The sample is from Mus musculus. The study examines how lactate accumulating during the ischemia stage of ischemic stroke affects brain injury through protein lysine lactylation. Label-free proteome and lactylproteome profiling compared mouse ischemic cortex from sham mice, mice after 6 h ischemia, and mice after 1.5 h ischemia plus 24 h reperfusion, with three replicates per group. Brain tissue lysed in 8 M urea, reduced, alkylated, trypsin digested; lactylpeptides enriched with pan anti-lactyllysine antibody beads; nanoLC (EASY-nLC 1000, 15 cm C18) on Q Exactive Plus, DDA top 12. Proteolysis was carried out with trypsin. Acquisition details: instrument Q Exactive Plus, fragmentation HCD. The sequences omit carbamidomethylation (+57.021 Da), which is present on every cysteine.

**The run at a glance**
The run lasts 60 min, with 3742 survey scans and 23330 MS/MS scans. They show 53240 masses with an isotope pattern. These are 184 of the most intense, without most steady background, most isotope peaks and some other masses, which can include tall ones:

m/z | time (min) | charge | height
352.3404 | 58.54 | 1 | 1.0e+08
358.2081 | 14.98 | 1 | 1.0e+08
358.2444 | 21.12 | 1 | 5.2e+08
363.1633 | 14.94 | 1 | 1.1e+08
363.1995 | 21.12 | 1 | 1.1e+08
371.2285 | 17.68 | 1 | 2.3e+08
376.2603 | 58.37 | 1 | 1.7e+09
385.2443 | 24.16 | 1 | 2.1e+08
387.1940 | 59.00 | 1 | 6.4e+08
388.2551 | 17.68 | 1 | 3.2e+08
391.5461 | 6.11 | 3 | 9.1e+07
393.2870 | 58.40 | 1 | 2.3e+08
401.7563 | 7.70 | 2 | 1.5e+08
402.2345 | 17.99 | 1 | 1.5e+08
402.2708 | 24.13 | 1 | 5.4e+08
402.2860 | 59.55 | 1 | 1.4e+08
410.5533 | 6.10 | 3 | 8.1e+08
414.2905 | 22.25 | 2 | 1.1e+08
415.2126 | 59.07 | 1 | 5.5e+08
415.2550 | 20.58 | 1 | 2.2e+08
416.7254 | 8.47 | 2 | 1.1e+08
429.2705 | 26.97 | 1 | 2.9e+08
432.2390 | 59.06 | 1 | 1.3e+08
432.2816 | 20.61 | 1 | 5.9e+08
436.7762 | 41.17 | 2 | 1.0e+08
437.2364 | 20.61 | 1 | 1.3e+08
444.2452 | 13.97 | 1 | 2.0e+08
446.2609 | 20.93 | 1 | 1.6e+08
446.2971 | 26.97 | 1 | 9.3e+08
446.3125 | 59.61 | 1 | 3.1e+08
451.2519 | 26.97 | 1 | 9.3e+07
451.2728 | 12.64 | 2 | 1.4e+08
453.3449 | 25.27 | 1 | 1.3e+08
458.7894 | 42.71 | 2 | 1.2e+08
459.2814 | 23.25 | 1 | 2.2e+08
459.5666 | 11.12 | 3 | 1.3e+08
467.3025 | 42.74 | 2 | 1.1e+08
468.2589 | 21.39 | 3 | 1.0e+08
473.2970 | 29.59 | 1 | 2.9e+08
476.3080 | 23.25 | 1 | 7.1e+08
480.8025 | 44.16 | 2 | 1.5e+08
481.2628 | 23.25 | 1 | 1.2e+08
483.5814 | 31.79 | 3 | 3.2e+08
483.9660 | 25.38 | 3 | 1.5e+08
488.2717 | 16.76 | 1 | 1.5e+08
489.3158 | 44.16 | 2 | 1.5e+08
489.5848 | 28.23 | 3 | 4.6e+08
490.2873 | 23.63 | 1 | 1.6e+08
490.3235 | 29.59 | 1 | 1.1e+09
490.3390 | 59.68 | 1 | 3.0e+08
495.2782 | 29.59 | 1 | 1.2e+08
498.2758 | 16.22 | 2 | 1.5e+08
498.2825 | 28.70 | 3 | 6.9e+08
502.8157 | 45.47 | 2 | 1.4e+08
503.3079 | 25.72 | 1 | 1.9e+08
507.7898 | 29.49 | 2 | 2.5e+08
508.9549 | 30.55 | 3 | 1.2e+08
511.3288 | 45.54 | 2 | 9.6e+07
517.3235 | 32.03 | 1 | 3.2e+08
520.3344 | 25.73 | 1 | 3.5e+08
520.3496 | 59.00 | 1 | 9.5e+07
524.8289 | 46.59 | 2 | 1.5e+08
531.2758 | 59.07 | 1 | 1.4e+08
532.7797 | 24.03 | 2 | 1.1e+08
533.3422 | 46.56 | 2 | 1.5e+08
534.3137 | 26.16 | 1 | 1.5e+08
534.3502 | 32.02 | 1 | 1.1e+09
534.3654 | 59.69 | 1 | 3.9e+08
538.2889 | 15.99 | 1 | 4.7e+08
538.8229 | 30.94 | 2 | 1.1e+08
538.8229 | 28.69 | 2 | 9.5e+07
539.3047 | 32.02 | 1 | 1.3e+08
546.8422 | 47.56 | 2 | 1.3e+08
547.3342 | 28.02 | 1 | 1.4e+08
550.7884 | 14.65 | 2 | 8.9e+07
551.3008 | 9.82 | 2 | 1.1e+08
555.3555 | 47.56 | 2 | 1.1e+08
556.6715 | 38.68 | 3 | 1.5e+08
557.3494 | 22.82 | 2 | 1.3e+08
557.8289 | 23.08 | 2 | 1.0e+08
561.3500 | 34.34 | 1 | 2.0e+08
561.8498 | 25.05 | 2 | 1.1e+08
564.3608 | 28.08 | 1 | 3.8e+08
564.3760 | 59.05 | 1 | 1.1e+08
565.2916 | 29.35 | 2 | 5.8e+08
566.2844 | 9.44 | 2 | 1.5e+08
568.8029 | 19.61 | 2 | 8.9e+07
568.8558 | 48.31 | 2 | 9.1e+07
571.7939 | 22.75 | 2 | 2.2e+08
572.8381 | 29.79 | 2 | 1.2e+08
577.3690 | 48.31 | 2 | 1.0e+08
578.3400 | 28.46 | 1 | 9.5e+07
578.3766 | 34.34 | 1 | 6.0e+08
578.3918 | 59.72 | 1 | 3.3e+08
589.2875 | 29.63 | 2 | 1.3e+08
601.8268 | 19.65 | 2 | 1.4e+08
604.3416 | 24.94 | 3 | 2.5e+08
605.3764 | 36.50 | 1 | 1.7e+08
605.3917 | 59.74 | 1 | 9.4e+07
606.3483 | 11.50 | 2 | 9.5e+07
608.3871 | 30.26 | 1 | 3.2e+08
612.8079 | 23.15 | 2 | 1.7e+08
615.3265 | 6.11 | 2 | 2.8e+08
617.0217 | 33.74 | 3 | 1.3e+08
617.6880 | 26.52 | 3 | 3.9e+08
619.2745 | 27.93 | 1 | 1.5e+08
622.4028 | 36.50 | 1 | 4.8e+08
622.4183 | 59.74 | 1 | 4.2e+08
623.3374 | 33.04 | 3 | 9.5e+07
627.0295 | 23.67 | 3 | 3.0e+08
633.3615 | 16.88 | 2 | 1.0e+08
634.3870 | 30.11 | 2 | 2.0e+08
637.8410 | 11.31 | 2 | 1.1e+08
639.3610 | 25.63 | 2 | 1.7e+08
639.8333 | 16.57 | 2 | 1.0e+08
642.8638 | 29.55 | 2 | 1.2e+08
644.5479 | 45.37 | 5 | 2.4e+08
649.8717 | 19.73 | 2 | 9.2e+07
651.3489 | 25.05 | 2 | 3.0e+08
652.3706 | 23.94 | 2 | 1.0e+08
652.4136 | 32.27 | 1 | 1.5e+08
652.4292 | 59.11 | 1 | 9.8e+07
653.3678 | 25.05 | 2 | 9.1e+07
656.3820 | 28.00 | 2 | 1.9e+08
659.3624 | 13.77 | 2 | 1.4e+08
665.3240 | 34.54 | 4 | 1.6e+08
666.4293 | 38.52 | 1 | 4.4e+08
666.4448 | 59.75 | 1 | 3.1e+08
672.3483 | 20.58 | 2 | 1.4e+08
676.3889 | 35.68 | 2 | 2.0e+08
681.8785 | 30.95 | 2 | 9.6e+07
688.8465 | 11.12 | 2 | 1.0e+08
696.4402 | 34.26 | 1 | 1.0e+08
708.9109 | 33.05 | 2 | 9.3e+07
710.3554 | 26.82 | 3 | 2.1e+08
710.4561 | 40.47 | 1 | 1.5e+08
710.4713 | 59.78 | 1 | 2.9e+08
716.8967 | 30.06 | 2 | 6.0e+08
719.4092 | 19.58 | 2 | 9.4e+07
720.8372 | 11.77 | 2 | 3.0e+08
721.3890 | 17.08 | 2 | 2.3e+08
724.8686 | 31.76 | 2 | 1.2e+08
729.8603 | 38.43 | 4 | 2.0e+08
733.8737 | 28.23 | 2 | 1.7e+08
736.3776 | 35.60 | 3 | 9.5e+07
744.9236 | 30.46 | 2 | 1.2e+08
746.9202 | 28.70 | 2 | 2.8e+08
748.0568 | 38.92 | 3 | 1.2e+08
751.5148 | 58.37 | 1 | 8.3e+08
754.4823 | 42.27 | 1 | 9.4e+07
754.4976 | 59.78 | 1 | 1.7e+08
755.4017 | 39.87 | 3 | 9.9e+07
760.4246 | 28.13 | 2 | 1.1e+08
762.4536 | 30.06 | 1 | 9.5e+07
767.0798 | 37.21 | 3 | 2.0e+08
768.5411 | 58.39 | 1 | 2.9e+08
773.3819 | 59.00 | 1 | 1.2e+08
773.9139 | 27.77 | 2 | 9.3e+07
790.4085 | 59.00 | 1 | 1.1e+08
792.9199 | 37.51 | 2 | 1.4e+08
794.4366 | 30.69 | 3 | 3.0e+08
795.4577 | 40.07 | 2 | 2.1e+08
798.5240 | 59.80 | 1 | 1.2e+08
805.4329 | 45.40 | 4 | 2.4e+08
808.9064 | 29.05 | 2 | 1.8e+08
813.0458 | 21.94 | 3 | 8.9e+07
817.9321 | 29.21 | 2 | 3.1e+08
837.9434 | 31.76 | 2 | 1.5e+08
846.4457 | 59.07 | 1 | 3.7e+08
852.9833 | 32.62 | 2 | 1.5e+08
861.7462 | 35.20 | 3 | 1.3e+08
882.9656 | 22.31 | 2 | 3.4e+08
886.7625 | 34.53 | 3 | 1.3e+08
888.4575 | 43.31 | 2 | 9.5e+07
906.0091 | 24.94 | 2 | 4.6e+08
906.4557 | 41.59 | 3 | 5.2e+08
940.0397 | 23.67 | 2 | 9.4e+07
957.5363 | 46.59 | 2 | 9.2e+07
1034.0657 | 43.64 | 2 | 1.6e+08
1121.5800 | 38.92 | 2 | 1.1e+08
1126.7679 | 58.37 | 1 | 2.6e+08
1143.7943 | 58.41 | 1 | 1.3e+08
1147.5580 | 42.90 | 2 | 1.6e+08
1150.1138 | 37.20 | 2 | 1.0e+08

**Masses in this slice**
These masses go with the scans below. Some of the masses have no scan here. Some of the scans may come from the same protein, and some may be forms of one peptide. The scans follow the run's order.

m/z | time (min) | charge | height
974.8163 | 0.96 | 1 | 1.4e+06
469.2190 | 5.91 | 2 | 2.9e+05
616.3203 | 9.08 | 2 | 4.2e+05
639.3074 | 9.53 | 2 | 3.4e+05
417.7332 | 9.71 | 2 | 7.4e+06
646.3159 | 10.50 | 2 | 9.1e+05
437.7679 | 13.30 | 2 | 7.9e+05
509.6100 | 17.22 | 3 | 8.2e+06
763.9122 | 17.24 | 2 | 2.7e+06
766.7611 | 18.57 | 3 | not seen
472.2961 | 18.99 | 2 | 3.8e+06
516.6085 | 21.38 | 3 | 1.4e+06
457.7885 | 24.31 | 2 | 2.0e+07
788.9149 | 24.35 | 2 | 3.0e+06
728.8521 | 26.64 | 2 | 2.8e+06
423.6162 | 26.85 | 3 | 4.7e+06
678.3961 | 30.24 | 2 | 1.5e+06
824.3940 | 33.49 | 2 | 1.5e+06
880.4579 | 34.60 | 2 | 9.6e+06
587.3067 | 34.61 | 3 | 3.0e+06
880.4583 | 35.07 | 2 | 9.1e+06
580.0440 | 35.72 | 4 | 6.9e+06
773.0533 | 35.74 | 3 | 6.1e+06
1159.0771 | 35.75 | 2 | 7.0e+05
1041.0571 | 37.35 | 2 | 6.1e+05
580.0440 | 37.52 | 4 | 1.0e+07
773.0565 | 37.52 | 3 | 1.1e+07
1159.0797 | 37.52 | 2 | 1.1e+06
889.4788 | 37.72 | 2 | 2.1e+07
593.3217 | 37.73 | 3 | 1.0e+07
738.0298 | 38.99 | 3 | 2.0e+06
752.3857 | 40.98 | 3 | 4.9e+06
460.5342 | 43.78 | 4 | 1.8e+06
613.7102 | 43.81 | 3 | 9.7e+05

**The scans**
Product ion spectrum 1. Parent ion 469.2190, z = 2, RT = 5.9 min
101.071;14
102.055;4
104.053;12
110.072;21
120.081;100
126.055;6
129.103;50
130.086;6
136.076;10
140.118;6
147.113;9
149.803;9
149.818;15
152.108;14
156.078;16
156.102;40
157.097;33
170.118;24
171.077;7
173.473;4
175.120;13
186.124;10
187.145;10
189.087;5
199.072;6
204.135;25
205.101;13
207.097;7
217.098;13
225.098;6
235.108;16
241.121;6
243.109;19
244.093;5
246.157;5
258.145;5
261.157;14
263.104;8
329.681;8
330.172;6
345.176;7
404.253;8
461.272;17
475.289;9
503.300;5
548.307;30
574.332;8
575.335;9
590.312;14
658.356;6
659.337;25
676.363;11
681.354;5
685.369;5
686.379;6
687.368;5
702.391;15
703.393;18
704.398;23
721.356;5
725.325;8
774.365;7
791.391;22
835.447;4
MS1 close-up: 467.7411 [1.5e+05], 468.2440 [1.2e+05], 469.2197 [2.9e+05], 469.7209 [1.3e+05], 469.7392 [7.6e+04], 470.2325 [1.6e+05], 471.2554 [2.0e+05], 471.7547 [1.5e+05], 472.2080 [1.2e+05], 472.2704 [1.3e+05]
Potential peptides:
* ESMDK(hib)NK | 40%
Fragment ions:
102.06 → a1
104.05 → imm. M
129.10 → y1-H2O
130.09 → y1-NH3
147.11 → y1
189.09 → a2
199.07 → b2-H2O
261.16 → y2
475.29 → y3
590.31 → y4
721.36 → y5

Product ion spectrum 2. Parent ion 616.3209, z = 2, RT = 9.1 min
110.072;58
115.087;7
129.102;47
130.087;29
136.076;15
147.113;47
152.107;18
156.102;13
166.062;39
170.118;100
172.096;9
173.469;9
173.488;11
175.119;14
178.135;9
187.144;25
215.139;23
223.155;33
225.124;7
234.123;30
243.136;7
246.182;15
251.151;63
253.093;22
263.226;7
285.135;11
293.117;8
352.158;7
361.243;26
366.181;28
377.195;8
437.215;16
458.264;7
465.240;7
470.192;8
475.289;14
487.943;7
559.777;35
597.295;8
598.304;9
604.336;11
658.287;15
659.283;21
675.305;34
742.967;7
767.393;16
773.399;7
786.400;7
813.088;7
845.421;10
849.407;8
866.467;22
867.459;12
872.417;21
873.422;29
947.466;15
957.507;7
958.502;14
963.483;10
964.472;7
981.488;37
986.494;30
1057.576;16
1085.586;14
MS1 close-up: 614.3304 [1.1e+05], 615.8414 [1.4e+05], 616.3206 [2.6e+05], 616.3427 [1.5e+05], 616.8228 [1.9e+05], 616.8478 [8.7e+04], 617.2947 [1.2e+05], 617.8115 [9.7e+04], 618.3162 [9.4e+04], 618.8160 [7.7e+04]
Potential peptides:
* LHDVYENK(hib)K | 90%
Fragment ions:
110.07 → imm. H
129.10 → y1-H2O
130.09 → y1-NH3
136.08 → imm. Y
147.11 → y1
223.16 → a2
251.15 → b2
361.24 → y2
366.18 → b3
458.26 → y3-NH3
465.24 → b4
475.29 → y3
559.78 → y8++
604.34 → y4
767.39 → y5
866.47 → y6
963.48 → y7-H2O
964.47 → y7-NH3
981.49 → y7

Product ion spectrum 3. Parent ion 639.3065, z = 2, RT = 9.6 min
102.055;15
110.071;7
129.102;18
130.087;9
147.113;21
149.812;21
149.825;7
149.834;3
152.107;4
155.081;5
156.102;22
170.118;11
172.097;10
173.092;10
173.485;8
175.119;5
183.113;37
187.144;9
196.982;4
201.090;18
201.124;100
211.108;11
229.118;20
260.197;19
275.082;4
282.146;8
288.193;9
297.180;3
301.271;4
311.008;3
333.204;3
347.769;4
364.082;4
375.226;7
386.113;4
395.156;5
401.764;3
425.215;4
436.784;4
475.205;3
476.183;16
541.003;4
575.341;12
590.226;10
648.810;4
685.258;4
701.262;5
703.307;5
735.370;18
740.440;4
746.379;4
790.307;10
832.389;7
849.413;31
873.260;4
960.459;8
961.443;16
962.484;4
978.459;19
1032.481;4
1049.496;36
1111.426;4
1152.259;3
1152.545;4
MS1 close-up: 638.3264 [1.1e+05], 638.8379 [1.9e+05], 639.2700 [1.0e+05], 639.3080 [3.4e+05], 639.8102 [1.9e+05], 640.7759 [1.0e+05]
Potential peptides:
* EVAENCK(lac)DIK | 90%
Fragment ions:
102.06 → a1
129.10 → y1-H2O
130.09 → y1-NH3
147.11 → y1
201.12 → a2
211.11 → b2-H2O
229.12 → b2
260.20 → y2
275.08 → internal-NC
282.15 → b3-H2O
375.23 → y3
425.22 → y6++
476.18 → internal-CK(lac)D
575.34 → y4
590.23 → internal-NCK(lac)D
685.26 → b6-H2O
735.37 → y5
832.39 → y6-NH3
849.41 → y6
960.46 → y7-H2O
961.44 → y7-NH3
978.46 → y7
1032.48 → y8-NH3
1049.50 → y8

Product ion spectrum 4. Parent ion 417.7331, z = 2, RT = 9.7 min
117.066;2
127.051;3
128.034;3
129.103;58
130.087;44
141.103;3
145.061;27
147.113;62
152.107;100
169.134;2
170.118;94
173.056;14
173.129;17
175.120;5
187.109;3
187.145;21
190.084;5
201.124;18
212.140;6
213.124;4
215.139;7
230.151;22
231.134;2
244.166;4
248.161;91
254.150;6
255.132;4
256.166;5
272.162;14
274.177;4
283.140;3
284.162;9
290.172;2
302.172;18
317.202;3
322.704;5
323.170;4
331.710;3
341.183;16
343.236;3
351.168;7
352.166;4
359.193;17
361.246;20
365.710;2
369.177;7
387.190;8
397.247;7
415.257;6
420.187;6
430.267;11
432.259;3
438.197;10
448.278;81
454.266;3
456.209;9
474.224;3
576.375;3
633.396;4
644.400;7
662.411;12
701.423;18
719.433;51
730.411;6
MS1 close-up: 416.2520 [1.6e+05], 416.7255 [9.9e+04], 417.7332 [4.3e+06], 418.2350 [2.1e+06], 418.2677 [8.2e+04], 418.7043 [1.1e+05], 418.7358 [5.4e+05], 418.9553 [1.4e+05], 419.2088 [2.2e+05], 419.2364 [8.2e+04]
Potential peptides:
* DGK(hib)SLTK | 90%
Fragment ions:
129.10 → y1-H2O
130.09 → y1-NH3
145.06 → a2
147.11 → y1
173.06 → b2
173.13 → internal-SL-CO
187.15 → internal-LT-CO
201.12 → internal-SL
215.14 → internal-LT
230.15 → y2-H2O
231.13 → y2-NH3
244.17 → internal-GK(hib)-CO
248.16 → y2
272.16 → internal-GK(hib)
274.18 → internal-K(hib)S-CO
284.16 → internal-K(hib)S-H2O
302.17 → internal-K(hib)S
322.70 → y5-H2O++
331.71 → y5++
343.24 → y3-H2O
359.19 → a3
361.25 → y3
369.18 → b3-H2O
387.19 → b3
397.25 → internal-K(hib)SL-H2O
415.26 → internal-K(hib)SL
430.27 → y4-H2O
448.28 → y4
456.21 → b4-H2O
474.22 → b4
644.40 → y5-H2O
662.41 → y5
701.42 → y6-H2O
719.43 → y6

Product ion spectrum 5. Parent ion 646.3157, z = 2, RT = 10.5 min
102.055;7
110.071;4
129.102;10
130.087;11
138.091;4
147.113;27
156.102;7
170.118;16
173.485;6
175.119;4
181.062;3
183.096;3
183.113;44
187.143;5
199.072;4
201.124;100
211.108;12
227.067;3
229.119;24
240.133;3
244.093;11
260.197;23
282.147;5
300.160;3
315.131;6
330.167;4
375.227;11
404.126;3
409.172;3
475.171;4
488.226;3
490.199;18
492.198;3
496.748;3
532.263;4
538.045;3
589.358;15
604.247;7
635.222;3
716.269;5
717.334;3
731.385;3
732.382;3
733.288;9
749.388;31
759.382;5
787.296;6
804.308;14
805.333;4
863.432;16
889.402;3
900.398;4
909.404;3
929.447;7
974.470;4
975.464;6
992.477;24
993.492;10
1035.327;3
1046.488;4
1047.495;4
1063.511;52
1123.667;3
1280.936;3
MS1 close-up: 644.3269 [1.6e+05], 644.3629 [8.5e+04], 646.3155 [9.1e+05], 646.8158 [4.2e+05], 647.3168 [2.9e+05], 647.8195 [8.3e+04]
Compared with scan 3, this peptide measures about 14.02 Da heavier. Shared peaks include scan 3's b2, y1, y2 and y3. Moved by the same mass: that scan's y4 to 589.36, y5 to 749.39, y6 to 863.43, y7 to 992.48, y8 to 1063.51.
Potential peptides:
* EVAENCK(hib)DIK | 90%
Fragment ions:
102.06 → a1
129.10 → y1-H2O
130.09 → y1-NH3
147.11 → y1
201.12 → a2
211.11 → b2-H2O
229.12 → b2
244.09 → internal-EN
260.20 → y2
282.15 → b3-H2O
300.16 → b3
315.13 → internal-AEN
330.17 → internal-K(hib)D
375.23 → y3
404.13 → internal-ENC
488.23 → y7-NH3++
490.20 → internal-CK(hib)D
496.75 → y7++
532.26 → y8++
589.36 → y4
731.39 → y5-H2O
749.39 → y5
863.43 → y6
974.47 → y7-H2O
992.48 → y7
1046.49 → y8-NH3
1047.50 → y8-NH3 iso1
1063.51 → y8

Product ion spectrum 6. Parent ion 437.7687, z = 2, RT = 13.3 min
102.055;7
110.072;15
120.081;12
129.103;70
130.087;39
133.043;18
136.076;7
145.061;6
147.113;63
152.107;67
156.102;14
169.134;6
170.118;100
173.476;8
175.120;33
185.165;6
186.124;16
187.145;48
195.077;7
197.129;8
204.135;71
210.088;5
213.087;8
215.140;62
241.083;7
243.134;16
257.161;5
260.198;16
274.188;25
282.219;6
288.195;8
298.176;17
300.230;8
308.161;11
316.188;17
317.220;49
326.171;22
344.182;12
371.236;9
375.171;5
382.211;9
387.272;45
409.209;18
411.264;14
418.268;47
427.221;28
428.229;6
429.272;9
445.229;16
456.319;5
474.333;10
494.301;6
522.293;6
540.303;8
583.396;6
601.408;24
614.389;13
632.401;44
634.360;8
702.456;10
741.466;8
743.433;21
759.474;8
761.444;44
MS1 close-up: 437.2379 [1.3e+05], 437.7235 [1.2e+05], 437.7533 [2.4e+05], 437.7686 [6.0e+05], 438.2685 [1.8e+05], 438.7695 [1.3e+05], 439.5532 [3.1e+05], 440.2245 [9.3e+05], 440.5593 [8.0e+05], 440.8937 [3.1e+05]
Potential peptides:
* LEK(hib)TLGK | 90%
Fragment ions:
102.06 → imm. E
129.10 → y1-H2O
130.09 → y1-NH3
147.11 → y1
186.12 → y2-H2O
204.14 → y2
215.14 → a2
243.13 → b2
317.22 → y3
418.27 → y4
427.22 → internal-EK(hib)T-H2O
429.27 → a3
445.23 → internal-EK(hib)T
540.30 → b4-H2O
614.39 → y5-H2O
632.40 → y5
743.43 → y6-H2O
761.44 → y6

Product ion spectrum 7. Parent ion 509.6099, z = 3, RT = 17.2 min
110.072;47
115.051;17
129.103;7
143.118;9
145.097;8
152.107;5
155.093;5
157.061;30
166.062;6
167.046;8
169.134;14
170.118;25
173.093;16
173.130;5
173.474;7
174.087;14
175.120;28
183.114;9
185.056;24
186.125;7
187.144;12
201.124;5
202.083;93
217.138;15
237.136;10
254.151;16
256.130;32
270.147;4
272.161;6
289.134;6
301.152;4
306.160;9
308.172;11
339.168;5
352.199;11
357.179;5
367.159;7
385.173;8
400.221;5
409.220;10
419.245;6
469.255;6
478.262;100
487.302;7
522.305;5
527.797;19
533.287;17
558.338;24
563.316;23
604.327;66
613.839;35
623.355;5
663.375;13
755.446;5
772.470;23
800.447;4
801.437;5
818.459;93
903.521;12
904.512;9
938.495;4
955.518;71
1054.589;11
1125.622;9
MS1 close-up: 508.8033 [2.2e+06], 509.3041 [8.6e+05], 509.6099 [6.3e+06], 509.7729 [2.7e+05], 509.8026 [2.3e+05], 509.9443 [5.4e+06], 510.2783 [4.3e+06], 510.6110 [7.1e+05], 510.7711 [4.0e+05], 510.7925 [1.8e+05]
Potential peptides:
* SNVTAVHK(hib)ANIMR | 90%
Fragment ions:
110.07 → imm. H
145.10 → internal-TA-CO
173.09 → internal-TA
173.13 → internal-VT-CO
174.09 → a2
175.12 → y1
183.11 → internal-VT-H2O
185.06 → b2-NH3
201.12 → internal-VT
202.08 → b2
237.14 → internal-VH
254.15 → internal-VTA-H2O
272.16 → internal-VTA
289.13 → y2-NH3
301.15 → b3
306.16 → y2
308.17 → internal-AVH
352.20 → internal-HK(hib)
385.17 → b4-NH3
400.22 → internal-K(hib)AN
409.22 → internal-TAVH
419.25 → y3
478.26 → y7++
522.31 → internal-AVHK(hib)
527.80 → y8++
533.29 → y4
563.32 → y9++
604.33 → y5
613.84 → y10++
663.38 → y11++
801.44 → y6-NH3
818.46 → y6
938.50 → y7-NH3
955.52 → y7
1054.59 → y8
1125.62 → y9

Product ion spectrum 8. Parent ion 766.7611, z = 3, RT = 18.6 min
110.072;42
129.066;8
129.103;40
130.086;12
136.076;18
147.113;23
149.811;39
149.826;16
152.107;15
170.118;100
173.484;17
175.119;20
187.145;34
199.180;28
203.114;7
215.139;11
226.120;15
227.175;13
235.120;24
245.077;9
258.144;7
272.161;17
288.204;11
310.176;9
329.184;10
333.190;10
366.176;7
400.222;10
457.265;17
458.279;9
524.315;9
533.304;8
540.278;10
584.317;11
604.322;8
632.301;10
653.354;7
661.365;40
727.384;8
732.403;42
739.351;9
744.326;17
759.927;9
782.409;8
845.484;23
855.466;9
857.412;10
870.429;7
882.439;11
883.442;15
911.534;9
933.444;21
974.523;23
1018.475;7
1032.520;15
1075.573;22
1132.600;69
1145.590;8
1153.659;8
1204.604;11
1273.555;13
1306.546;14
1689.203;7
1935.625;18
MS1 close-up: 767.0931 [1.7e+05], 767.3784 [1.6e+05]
Potential peptides:
* LIEHPHVLK(hib)LHDVYENKK | 35%
Fragment ions:
110.07 → imm. H
129.10 → y1-H2O
130.09 → y1-NH3
136.08 → imm. Y
147.11 → y1
199.18 → a2
227.18 → b2
727.38 → b6
759.93 → b12++
1032.52 → y8
1145.59 → y9
1153.66 → b9

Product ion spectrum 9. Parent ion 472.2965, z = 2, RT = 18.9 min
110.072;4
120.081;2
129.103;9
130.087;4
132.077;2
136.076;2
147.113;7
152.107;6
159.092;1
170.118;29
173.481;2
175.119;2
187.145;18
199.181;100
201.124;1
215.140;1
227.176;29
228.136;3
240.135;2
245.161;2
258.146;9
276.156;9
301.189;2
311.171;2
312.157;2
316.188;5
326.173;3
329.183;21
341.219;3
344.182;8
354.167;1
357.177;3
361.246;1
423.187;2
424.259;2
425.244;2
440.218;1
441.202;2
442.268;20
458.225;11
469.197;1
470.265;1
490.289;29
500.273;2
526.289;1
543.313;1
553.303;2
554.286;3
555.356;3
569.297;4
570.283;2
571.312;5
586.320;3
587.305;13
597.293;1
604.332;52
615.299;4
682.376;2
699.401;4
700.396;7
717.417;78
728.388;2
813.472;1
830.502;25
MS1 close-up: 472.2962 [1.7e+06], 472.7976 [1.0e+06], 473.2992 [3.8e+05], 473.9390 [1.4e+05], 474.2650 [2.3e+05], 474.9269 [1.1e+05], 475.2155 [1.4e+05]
Potential peptides:
* LLINK(hib)EK | 90%
Fragment ions:
129.10 → y1-H2O
130.09 → y1-NH3
147.11 → y1
199.18 → a2
227.18 → b2
228.14 → internal-IN
258.15 → y2-H2O
276.16 → y2
301.19 → internal-NK(hib)-CO
316.19 → internal-K(hib)E-CO
326.17 → internal-K(hib)E-H2O
329.18 → internal-NK(hib)
341.22 → internal-LIN
344.18 → internal-K(hib)E
440.22 → internal-NK(hib)E-H2O
442.27 → internal-INK(hib)
458.23 → internal-NK(hib)E
490.29 → y3
571.31 → internal-INK(hib)E
586.32 → y4-H2O
587.31 → y4-NH3
604.33 → y4
699.40 → y5-H2O
700.40 → y5-NH3
717.42 → y5
813.47 → y6-NH3
830.50 → y6

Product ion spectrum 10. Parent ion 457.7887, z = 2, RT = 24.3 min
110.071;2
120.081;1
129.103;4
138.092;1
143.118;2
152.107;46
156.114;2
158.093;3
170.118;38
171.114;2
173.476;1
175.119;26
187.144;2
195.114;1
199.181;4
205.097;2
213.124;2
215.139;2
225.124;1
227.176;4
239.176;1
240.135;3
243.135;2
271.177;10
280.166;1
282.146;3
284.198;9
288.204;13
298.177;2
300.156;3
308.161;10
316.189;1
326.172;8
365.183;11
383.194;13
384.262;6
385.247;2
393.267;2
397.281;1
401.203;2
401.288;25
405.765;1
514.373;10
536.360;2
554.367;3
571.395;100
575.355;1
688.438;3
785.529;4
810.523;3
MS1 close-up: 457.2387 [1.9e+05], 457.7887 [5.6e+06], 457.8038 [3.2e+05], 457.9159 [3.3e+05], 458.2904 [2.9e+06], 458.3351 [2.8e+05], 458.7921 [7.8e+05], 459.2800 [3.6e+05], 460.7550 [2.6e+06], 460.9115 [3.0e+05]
Potential peptides:
* EK(hib)GLLLR | 90%
Fragment ions:
143.12 → internal-GL-CO
158.09 → y1-NH3
171.11 → internal-GL
175.12 → y1
199.18 → internal-LL-CO
227.18 → internal-LL
271.18 → y2-NH3
284.20 → internal-GLL
288.20 → y2
316.19 → a2
326.17 → b2-H2O
383.19 → b3-H2O
384.26 → y3-NH3
385.25 → internal-K(hib)GL
393.27 → y6++
397.28 → internal-GLLL
401.20 → b3
401.29 → y3
514.37 → y4
554.37 → y5-NH3
571.40 → y5
785.53 → y6

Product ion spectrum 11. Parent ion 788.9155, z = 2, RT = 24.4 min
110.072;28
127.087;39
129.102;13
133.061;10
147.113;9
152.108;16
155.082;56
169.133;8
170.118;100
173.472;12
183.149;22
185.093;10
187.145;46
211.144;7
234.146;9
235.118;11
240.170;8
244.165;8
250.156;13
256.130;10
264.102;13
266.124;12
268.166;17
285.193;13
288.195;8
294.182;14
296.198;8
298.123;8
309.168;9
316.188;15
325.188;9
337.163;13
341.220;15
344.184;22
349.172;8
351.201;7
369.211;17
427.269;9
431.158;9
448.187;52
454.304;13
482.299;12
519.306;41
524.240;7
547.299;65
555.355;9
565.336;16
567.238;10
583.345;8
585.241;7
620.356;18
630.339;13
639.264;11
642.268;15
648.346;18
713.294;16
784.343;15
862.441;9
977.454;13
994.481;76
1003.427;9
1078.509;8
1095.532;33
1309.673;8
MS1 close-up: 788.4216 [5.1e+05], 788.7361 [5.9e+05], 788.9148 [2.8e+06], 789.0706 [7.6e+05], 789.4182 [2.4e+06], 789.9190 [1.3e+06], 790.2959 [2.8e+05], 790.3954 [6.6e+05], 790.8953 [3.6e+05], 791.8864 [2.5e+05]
Potential peptides:
* GPLK(hib)TPIAAGHPSMN | 90%
Fragment ions:
110.07 → imm. H
127.09 → a2
133.06 → y1
155.08 → b2
183.15 → internal-PL-CO
185.09 → internal-PS
211.14 → internal-PL
235.12 → internal-HP
240.17 → a3
250.16 → b3-H2O
264.10 → y2
266.12 → internal-AGH
268.17 → b3
316.19 → internal-K(hib)T
337.16 → internal-AAGH
431.16 → y4-NH3
448.19 → y4
454.30 → a4
482.30 → b4
547.30 → internal-PIAAGH
555.36 → a5
565.34 → b5-H2O
567.24 → y5-H2O
583.35 → b5
585.24 → y5
642.27 → y6
784.34 → y8
977.45 → y10-NH3
994.48 → y10
1078.51 → y11-NH3
1095.53 → y11

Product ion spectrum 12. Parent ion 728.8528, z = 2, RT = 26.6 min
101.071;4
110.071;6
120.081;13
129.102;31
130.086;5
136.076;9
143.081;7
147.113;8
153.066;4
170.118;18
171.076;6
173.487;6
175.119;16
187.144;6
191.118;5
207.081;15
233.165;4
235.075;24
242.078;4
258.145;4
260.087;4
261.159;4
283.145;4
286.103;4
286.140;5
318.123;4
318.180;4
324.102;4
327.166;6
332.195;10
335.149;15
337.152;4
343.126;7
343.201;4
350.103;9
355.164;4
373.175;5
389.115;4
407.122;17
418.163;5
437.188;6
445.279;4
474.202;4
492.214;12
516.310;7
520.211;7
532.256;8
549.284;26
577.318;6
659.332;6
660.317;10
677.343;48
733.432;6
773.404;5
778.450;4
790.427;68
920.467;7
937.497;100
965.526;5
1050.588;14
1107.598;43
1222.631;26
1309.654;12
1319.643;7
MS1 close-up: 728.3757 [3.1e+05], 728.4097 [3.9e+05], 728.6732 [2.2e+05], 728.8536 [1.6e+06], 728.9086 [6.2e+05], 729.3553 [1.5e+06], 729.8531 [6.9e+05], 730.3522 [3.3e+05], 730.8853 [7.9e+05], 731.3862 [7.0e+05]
Potential peptides:
* M(ox)SDGLFLQK(hib)CR | 90%
Fragment ions:
101.07 → imm. Q
120.08 → imm. F
171.08 → b2-CH4SO
175.12 → y1
207.08 → a2
233.17 → internal-LF-CO
235.08 → b2
242.08 → internal-SDG-H2O
260.09 → internal-SDG
261.16 → internal-LF
286.10 → b3-CH4SO
286.14 → internal-DGL
318.12 → y2-NH3
318.18 → internal-GLF
335.15 → y2
343.13 → b4-CH4SO
343.20 → internal-QK(hib)
350.10 → b3
373.18 → internal-SDGL
389.12 → b4-H2O
407.12 → b4
492.21 → a5
520.21 → b5
532.26 → y3-NH3
549.28 → y3
659.33 → y4-H2O
660.32 → y4-NH3
677.34 → y4
773.40 → y5-NH3
790.43 → y5
920.47 → y6-NH3
937.50 → y6
1050.59 → y7
1107.60 → y8
1222.63 → y9
1309.65 → y10

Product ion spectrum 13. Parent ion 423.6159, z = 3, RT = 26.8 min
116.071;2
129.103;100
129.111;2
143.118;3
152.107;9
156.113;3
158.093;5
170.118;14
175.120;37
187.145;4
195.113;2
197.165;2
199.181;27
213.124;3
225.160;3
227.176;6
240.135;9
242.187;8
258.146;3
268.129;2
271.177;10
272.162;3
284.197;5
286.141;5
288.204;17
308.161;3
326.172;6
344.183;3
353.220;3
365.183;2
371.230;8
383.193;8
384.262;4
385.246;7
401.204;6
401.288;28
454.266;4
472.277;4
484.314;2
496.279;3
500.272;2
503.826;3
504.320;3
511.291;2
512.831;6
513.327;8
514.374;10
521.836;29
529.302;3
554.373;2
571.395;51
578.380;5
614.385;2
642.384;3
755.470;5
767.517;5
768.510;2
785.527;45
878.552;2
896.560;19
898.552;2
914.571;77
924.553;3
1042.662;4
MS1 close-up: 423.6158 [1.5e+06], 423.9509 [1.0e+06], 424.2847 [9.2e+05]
Against scan 10, the neutral mass is about 354.26 Da heavier. Recurring here: that scan's y1, y2, y3, y4, y5 and y6. Shifted by that mass: scan 10's b3 to 755.47 (b6 here).
Potential peptides:
* LLKEK(hib)GLLLR | 90%
Fragment ions:
158.09 → y1-NH3
175.12 → y1
199.18 → a2
227.18 → b2
240.14 → internal-KE-H2O
242.19 → internal-LK
258.15 → internal-KE
271.18 → y2-NH3
272.16 → internal-K(hib)G
284.20 → internal-GLL
288.20 → y2
326.17 → internal-EK(hib)-H2O
344.18 → internal-EK(hib)
353.22 → internal-LKE-H2O
371.23 → internal-LKE
383.19 → internal-EK(hib)G-H2O
384.26 → y3-NH3
385.25 → internal-K(hib)GL
401.20 → internal-EK(hib)G
401.29 → y3
454.27 → internal-KEK(hib)-H2O
472.28 → internal-KEK(hib)
484.31 → b4
512.83 → y8-H2O++
513.33 → y8-NH3++
514.37 → y4
521.84 → y8++
529.30 → internal-KEK(hib)G
554.37 → y5-NH3
571.40 → y5
578.38 → y9++
755.47 → b6
785.53 → y6
896.56 → y7-H2O
914.57 → y7
1042.66 → y8

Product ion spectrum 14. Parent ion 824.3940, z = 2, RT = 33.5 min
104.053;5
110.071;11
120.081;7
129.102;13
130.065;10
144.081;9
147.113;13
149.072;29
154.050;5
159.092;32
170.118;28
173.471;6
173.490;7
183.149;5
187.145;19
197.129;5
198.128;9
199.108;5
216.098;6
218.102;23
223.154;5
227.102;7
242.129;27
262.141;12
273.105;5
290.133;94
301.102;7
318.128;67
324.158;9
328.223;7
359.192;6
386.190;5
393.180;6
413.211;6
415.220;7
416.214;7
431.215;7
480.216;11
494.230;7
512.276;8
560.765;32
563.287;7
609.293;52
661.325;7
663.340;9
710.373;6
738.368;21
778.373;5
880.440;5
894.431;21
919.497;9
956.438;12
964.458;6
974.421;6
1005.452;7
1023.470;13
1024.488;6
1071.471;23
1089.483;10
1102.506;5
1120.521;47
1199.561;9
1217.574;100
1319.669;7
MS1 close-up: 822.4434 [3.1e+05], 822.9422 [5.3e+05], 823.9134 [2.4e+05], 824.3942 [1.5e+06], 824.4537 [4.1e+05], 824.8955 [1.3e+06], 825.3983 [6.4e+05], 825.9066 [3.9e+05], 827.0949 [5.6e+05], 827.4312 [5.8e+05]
Potential peptides:
* WMIPPEAK(hib)ESMDK | 90%
Fragment ions:
104.05 → imm. M
129.10 → y1-H2O
147.11 → y1
159.09 → imm. W
199.11 → internal-PE-CO
227.10 → internal-PE
262.14 → y2
290.13 → a2
318.13 → b2
324.16 → internal-PPE
393.18 → y3
415.22 → internal-EAK(hib)
431.22 → b3
480.22 → y4
512.28 → internal-PEAK(hib)
560.77 → y9++
609.29 → y10++
738.37 → internal-PPEAK(hib)E
894.43 → y7
1005.45 → y8-H2O
1023.47 → y8
1102.51 → y9-H2O
1120.52 → y9
1199.56 → y10-H2O
1217.57 → y10

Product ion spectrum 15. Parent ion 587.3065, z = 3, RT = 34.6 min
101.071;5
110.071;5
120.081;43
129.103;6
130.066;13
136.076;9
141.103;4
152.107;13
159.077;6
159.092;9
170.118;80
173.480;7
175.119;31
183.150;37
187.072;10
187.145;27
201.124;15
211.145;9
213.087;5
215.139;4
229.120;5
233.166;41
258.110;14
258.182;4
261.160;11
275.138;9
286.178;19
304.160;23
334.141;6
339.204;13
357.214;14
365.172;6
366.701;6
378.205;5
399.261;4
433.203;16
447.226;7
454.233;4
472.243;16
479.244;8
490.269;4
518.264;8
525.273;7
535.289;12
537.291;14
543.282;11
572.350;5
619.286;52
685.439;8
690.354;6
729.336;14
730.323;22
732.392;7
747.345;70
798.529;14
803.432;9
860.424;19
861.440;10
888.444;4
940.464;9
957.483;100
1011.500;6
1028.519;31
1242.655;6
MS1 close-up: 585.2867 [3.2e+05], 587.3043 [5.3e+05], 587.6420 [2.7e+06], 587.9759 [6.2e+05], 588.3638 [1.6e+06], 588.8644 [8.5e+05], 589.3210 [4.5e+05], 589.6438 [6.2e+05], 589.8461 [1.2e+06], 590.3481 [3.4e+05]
Potential peptides:
* IFDAAK(hib)APIQWEER | 90%
Fragment ions:
101.07 → imm. Q
120.08 → imm. F
159.08 → internal-DA-CO
159.09 → imm. W
175.12 → y1
183.15 → internal-PI-CO
187.07 → internal-DA
211.15 → internal-PI
233.17 → a2
258.11 → internal-DAA
258.18 → internal-AK(hib)-CO
261.16 → b2
286.18 → internal-AK(hib)
304.16 → y2
334.14 → internal-FDA
339.20 → internal-PIQ
357.21 → internal-AAK(hib)
365.17 → y5-H2O++
366.70 → b6++
433.20 → y3
447.23 → b4
472.24 → internal-DAAK(hib)
479.24 → y7++
490.27 → a5
518.26 → b5
619.29 → y4
729.34 → y5-H2O
730.32 → y5-NH3
732.39 → b6
747.35 → y5
803.43 → b7
860.42 → y6
940.46 → y7-NH3
957.48 → y7
1011.50 → y8-NH3
1028.52 → y8
1242.66 → y9

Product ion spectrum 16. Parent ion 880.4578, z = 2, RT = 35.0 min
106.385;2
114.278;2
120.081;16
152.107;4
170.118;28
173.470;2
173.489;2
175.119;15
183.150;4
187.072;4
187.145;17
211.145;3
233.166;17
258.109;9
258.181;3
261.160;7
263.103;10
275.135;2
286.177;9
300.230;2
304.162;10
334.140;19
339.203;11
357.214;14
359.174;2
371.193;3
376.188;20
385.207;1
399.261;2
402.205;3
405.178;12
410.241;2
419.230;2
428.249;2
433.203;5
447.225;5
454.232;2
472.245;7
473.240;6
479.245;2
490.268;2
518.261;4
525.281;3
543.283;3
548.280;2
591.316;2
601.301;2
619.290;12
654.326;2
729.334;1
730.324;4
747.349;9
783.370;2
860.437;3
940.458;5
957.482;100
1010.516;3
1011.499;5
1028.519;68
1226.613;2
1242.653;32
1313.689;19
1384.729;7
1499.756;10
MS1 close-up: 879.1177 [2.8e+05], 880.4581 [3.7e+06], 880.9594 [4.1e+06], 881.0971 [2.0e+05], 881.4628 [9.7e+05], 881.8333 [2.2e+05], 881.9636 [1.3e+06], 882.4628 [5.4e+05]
Same neutral mass as scan 15, at another charge and at about the same time. Shared peaks include that scan's y3, y4, y5, y6, y7, y7++, y8 and y9.
Potential peptides:
* IFDAAK(hib)APIQWEER | 90%
Fragment ions:
120.08 → imm. F
175.12 → y1
183.15 → internal-PI-CO
187.07 → internal-DA
211.15 → internal-PI
233.17 → a2
258.11 → internal-DAA
258.18 → internal-AK(hib)-CO
261.16 → b2
263.10 → internal-FD
286.18 → internal-AK(hib)
304.16 → y2
334.14 → internal-FDA
339.20 → internal-PIQ
357.21 → internal-AAK(hib)
376.19 → b3
405.18 → internal-FDAA
410.24 → internal-APIQ
419.23 → a4
428.25 → internal-AAK(hib)A
433.20 → y3
447.23 → b4
472.25 → internal-DAAK(hib)
479.25 → y7++
490.27 → a5
518.26 → b5
525.28 → internal-PIQW
619.29 → y4
654.33 → internal-PIQWE
729.33 → y5-H2O
730.32 → y5-NH3
747.35 → y5
783.37 → internal-PIQWEE
860.44 → y6
940.46 → y7-NH3
957.48 → y7
1010.52 → y8-H2O
1011.50 → y8-NH3
1028.52 → y8
1242.65 → y9
1313.69 → y10
1384.73 → y11
1499.76 → y12

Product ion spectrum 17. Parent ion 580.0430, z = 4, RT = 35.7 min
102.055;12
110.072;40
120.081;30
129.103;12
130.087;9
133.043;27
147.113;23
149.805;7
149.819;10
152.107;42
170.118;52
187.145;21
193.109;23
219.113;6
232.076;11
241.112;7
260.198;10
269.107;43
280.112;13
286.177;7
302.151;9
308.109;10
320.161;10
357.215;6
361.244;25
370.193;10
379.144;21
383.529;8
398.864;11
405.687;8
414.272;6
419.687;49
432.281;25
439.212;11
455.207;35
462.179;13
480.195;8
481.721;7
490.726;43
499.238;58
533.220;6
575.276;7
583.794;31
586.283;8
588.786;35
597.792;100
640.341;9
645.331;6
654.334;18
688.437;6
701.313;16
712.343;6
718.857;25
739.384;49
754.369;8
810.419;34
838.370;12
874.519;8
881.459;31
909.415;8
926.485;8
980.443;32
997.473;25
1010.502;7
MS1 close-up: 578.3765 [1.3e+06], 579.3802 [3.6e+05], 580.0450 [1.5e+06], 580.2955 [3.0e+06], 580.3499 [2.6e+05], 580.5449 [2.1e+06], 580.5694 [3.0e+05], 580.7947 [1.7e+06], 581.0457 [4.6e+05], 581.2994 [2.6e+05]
Potential peptides:
* HMGLFDHAAK(hib)IEAACFATIK | 90%
Fragment ions:
102.06 → imm. E
110.07 → imm. H
120.08 → imm. F
129.10 → y1-H2O
130.09 → y1-NH3
133.04 → imm. C(cam)
147.11 → y1
219.11 → internal-FA
232.08 → internal-AC
241.11 → a2
260.20 → y2
269.11 → b2
280.11 → internal-CF-CO
286.18 → internal-AK(hib)
302.15 → internal-FAT-H2O
308.11 → internal-CF
320.16 → internal-FAT
357.22 → internal-AAK(hib)
361.24 → y3
370.19 → y6++
379.14 → internal-ACF
398.86 → b10+++
414.27 → y4-H2O
419.69 → b7++
432.28 → y4
439.21 → b4
455.21 → b8++
480.20 → internal-CFAT
481.72 → b9-H2O++
490.73 → b9++
586.28 → b5
588.79 → b10-H2O++
597.79 → b10++
645.33 → b11-H2O++
654.33 → b11++
701.31 → b6
718.86 → b12++
739.38 → y6
754.37 → b13++
810.42 → y7
838.37 → b7
881.46 → y8
909.42 → b8
980.44 → b9
1010.50 → y9

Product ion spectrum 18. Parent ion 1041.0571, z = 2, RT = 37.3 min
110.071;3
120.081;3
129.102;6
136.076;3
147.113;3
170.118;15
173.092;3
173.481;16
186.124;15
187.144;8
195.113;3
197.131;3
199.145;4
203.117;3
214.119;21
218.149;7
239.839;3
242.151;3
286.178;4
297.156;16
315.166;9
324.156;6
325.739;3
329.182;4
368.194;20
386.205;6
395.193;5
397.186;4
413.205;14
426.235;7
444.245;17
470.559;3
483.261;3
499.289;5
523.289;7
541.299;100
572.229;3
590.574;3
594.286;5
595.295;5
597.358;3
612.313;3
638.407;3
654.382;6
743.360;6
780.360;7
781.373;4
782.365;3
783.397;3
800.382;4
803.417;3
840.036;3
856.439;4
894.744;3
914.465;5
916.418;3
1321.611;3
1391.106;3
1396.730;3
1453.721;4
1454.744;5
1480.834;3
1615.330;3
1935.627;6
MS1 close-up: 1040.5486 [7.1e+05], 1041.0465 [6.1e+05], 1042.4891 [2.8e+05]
Potential peptides:
* NVTAIQGPGGK(hib)WMIPPEAK with an M+1 precursor | 90%
Fragment ions:
129.10 → y1-H2O
147.11 → y1
173.09 → internal-TA
186.12 → a2
195.11 → internal-PP
214.12 → b2
218.15 → y2
242.15 → internal-IQ
286.18 → internal-TAI
297.16 → b3-H2O
315.17 → b3
324.16 → internal-PPE
329.18 → y3-H2O
368.19 → b4-H2O
386.21 → b4
395.19 → internal-PPEA
426.24 → y4-H2O
444.25 → y4
499.29 → b5
523.29 → y5-H2O
541.30 → y5
612.31 → internal-PGGK(hib)W
654.38 → y6
743.36 → internal-PGGK(hib)WM
1396.73 → y12

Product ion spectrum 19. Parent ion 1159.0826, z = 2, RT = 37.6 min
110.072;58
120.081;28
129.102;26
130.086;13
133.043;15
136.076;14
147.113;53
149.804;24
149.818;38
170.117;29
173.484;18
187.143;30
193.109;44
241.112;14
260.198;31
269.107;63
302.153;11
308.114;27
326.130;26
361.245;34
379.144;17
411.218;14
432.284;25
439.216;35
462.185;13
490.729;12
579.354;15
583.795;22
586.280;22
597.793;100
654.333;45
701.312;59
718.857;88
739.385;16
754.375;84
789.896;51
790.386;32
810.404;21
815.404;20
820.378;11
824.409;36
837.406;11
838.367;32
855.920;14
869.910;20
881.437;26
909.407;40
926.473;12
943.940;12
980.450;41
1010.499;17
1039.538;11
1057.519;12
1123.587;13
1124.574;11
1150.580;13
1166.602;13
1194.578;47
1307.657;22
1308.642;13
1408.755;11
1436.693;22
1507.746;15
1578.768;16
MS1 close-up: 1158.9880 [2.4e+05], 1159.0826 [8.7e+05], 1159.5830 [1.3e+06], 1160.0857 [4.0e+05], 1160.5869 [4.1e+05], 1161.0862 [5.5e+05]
Same neutral mass as scan 17, at another charge, but 2 min later. The peaks in common include scan 17's b12++, b13++, y1, y2, y3, y4, y6 and y9.
Potential peptides:
* HMGLFDHAAK(hib)IEAACFATIK | 90%
Fragment ions:
110.07 → imm. H
120.08 → imm. F
129.10 → y1-H2O
130.09 → y1-NH3
133.04 → imm. C(cam)
147.11 → y1
241.11 → a2
260.20 → y2
269.11 → b2
302.15 → internal-MGL
326.13 → b3
361.25 → y3
379.14 → internal-ACF
411.22 → a4
432.28 → y4
439.22 → b4
579.35 → y5
586.28 → b5
597.79 → b10++
654.33 → b11++
701.31 → b6
718.86 → b12++
739.39 → y6
754.38 → b13++
789.90 → b14++
838.37 → b7
869.91 → b15++
909.41 → b8
980.45 → b9
1010.50 → y9
1123.59 → y10
1150.58 → parent-NH3++
1194.58 → b10
1307.66 → b11
1408.76 → y12
1436.69 → b12
1507.75 → b13
1578.77 → b14

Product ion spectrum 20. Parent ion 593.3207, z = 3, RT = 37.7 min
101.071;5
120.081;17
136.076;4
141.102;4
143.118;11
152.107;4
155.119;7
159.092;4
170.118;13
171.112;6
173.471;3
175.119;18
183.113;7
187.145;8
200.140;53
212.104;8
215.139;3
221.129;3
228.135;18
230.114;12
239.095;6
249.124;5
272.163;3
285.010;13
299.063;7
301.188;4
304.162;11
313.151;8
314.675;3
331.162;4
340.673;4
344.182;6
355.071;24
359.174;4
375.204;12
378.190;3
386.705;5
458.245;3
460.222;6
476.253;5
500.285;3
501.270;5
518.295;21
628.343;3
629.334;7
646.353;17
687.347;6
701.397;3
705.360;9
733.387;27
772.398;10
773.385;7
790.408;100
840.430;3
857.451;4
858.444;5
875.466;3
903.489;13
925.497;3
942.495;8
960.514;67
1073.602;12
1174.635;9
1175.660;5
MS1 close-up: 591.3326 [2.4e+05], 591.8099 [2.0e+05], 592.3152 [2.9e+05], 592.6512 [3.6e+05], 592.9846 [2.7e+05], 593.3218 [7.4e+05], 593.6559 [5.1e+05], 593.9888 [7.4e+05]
Potential peptides:
* NLFTQTLGLGSQK(hib)ER | 90%
Fragment ions:
101.07 → imm. Q
120.08 → imm. F
143.12 → internal-LG-CO
171.11 → internal-LG
175.12 → y1
187.15 → internal-TL-CO
200.14 → a2
212.10 → internal-TQ-H2O
215.14 → internal-TL
221.13 → internal-FT-CO
228.14 → b2
230.11 → internal-TQ
249.12 → internal-FT
272.16 → internal-TLG
304.16 → y2
313.15 → internal-TQT-H2O
314.68 → y4-H2O++
331.16 → internal-TQT
344.18 → internal-K(hib)E
375.20 → b3
386.71 → y6-H2O++
458.25 → b4-H2O
476.25 → b4
500.29 → y3-H2O
501.27 → y3-NH3
518.30 → y3
628.34 → y4-H2O
646.35 → y4
687.35 → b6-H2O
705.36 → b6
733.39 → y5
772.40 → y6-H2O
773.39 → y6-NH3
790.41 → y6
857.45 → b8-H2O
858.44 → b8-NH3
875.47 → b8
903.49 → y7
942.50 → y8-H2O
960.51 → y8
1073.60 → y9

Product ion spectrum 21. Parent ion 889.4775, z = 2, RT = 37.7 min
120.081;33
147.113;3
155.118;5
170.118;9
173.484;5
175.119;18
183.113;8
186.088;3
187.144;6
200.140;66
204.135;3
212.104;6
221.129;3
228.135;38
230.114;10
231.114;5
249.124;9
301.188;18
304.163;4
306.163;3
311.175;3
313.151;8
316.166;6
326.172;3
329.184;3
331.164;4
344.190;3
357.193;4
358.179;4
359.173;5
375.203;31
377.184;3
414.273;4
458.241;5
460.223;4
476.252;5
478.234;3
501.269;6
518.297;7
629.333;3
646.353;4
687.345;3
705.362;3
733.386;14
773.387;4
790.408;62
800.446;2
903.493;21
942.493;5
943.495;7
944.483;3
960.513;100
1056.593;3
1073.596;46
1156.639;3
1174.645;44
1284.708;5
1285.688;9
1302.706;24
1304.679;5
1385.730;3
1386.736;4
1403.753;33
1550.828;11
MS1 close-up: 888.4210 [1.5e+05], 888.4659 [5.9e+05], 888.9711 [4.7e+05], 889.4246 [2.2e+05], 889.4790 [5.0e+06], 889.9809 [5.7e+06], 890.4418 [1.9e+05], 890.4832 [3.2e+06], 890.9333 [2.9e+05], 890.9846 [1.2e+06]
The same neutral mass as scan 20, in a different charge state and at about the same time. Recurring here: scan 20's y2, y3, y4, y5, y6, y7, y8 and y9.
Potential peptides:
* NLFTQTLGLGSQK(hib)ER | 90%
Fragment ions:
120.08 → imm. F
175.12 → y1
200.14 → a2
212.10 → internal-TQ-H2O
221.13 → internal-FT-CO
228.14 → b2
230.11 → internal-TQ
231.11 → internal-FT-H2O
249.12 → internal-FT
304.16 → y2
313.15 → internal-TQT-H2O
331.16 → internal-TQT
357.19 → b3-H2O
358.18 → b3-NH3
359.17 → internal-FTQ-H2O
375.20 → b3
377.18 → internal-FTQ
458.24 → b4-H2O
476.25 → b4
478.23 → internal-FTQT
501.27 → y3-NH3
518.30 → y3
629.33 → y4-NH3
646.35 → y4
687.35 → b6-H2O
705.36 → b6
733.39 → y5
773.39 → y6-NH3
790.41 → y6
903.49 → y7
943.50 → y8-NH3
960.51 → y8
1073.60 → y9
1156.64 → y10-H2O
1174.65 → y10
1285.69 → y11-NH3
1302.71 → y11
1385.73 → y12-H2O
1386.74 → y12-NH3
1403.75 → y12
1550.83 → y13

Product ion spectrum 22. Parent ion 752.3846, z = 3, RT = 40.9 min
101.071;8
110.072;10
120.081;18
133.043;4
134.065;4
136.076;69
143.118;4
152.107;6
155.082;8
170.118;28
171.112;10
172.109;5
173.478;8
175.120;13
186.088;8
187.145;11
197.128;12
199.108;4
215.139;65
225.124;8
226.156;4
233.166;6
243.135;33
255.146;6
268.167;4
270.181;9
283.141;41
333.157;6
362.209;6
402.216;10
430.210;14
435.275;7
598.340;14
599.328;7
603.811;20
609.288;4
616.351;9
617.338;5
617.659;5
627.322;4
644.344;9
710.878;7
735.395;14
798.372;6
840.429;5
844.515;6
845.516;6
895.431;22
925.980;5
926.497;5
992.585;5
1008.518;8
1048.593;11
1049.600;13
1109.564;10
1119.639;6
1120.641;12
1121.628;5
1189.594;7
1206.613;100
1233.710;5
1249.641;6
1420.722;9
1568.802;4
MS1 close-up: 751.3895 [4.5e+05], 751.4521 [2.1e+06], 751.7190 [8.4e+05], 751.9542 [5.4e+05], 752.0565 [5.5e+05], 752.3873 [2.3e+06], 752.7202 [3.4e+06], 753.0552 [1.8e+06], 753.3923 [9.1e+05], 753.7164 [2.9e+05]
Potential peptides:
* ELYPGQFK(hib)PTICHYFIR | 90%
Fragment ions:
101.07 → imm. Q
110.07 → imm. H
120.08 → imm. F
133.04 → imm. C(cam)
136.08 → imm. Y
155.08 → internal-PG
175.12 → y1
186.09 → internal-GQ
199.11 → internal-PT
215.14 → a2
225.12 → b2-H2O
243.14 → b2
283.14 → internal-PGQ
333.16 → internal-GQF
362.21 → internal-FK(hib)
430.21 → internal-PGQF
435.28 → y3
598.34 → y4
603.81 → y9++
609.29 → internal-PTICH
644.34 → internal-PGQFK(hib)
710.88 → y10++
735.40 → y5
895.43 → y6
1008.52 → y7
1109.56 → y8
1189.59 → y9-NH3
1206.61 → y9

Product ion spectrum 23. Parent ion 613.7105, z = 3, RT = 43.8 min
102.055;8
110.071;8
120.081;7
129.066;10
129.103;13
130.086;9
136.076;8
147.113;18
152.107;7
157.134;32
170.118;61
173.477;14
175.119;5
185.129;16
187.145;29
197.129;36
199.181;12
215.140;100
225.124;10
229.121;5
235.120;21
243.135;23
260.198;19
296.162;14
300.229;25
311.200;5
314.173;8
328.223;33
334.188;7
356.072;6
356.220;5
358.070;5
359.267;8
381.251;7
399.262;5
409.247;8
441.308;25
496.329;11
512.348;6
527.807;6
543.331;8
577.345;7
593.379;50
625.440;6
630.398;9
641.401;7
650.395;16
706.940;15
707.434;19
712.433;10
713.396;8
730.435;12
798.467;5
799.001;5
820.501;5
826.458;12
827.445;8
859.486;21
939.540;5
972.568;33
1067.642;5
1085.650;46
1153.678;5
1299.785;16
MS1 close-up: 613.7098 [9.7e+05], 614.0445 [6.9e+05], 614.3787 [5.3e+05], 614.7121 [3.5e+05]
Potential peptides:
* EIAILK(hib)LIEHPHVLK | 90%
Fragment ions:
102.06 → a1
110.07 → imm. H
129.10 → y1-H2O
130.09 → y1-NH3
147.11 → y1
157.13 → internal-IA-CO
185.13 → internal-IA
215.14 → a2
225.12 → b2-H2O
235.12 → internal-HP
243.14 → b2
260.20 → y2
296.16 → b3-H2O
300.23 → internal-LK(hib)-CO
314.17 → b3
328.22 → internal-LK(hib)
334.19 → internal-PHV
356.22 → internal-LIE
359.27 → y3
409.25 → b4-H2O
441.31 → internal-ILK(hib)
496.33 → y4
512.35 → internal-AILK(hib)
543.33 → y9++
593.38 → y5
650.40 → y10++
706.94 → y11++
730.44 → y6
799.00 → y13++
859.49 → y7
972.57 → y8
1067.64 → y9-H2O
1085.65 → y9
1299.79 → y10

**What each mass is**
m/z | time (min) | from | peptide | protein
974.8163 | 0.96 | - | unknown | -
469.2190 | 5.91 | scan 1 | ESMDK(hib)NK (only a guess) | Idh3a, if the peptide is right
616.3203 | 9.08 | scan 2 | LHDVYENK(hib)K | Brsk1 (or a close relative)
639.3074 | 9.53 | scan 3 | EVAENCK(lac)DIK | Idh3a
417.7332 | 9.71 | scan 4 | DGK(hib)SLTK | Idh3a
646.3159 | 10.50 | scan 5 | EVAENCK(hib)DIK | Idh3a
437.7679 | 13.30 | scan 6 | LEK(hib)TLGK | Brsk1 (or a close relative)
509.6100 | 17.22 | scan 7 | SNVTAVHK(hib)ANIMR | Idh3a
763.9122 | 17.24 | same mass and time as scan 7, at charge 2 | SNVTAVHK(hib)ANIMR | Idh3a
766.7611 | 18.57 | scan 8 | LIEHPHVLK(hib)LHDVYENKK (only a guess) | Brsk1 (or a close relative), if the peptide is right
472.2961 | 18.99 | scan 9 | LLINK(hib)EK | Sirt2
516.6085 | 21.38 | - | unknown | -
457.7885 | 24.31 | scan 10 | EK(hib)GLLLR | Sirt2
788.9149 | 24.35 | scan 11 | GPLK(hib)TPIAAGHPSMN | Idh3a
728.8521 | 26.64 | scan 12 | M(ox)SDGLFLQK(hib)CR | Idh3a
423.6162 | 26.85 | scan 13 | LLKEK(hib)GLLLR | Sirt2
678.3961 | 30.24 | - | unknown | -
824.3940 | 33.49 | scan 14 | WMIPPEAK(hib)ESMDK | Idh3a
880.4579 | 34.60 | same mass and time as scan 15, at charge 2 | IFDAAK(hib)APIQWEER | Idh3a
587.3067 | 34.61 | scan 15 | IFDAAK(hib)APIQWEER | Idh3a
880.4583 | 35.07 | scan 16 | IFDAAK(hib)APIQWEER | Idh3a
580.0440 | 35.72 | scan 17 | HMGLFDHAAK(hib)IEAACFATIK | Idh3a
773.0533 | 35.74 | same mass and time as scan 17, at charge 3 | HMGLFDHAAK(hib)IEAACFATIK | Idh3a
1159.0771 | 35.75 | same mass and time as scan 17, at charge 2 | HMGLFDHAAK(hib)IEAACFATIK | Idh3a
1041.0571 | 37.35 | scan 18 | NVTAIQGPGGK(hib)WMIPPEAK with an M+1 precursor | Idh3a
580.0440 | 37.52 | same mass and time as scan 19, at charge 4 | HMGLFDHAAK(hib)IEAACFATIK | Idh3a
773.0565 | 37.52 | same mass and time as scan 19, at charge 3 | HMGLFDHAAK(hib)IEAACFATIK | Idh3a
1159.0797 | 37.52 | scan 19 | HMGLFDHAAK(hib)IEAACFATIK | Idh3a
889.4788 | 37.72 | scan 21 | NLFTQTLGLGSQK(hib)ER | Sirt2
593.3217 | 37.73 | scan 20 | NLFTQTLGLGSQK(hib)ER | Sirt2
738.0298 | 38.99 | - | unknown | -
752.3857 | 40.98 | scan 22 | ELYPGQFK(hib)PTICHYFIR | Sirt2
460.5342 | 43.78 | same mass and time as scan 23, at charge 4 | EIAILK(hib)LIEHPHVLK | Brsk1 (or a close relative)
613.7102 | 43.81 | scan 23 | EIAILK(hib)LIEHPHVLK | Brsk1 (or a close relative)

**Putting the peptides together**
- Scans 2, 6 and 23: 3 peptides of Serine/threonine-protein kinase BRSK1 (Brsk1, Q5RJI5). These scans cover residues 36-42 and 81-104 of its 778 residues. Each could also come from a close relative. Scan 8 may belong here too.
- Scans 3, 4, 5, 7, 11, 12, 14, 15, 16, 17, 18 and 19: 9 peptides of Isocitrate dehydrogenase [NAD] subunit alpha, mitochondrial (Idh3a, Q9D6R2). These scans cover residues 53-90, 97-111, 193-226 and 317-343 of its 366 residues. Scan 1 may belong here too.
- Scans 9, 10, 13, 20, 21 and 22: 5 peptides of NAD-dependent protein deacetylase sirtuin-2 (Sirt2, Q8VDQ8). These scans cover residues 43-57, 137-163 and 283-289 of its 389 residues.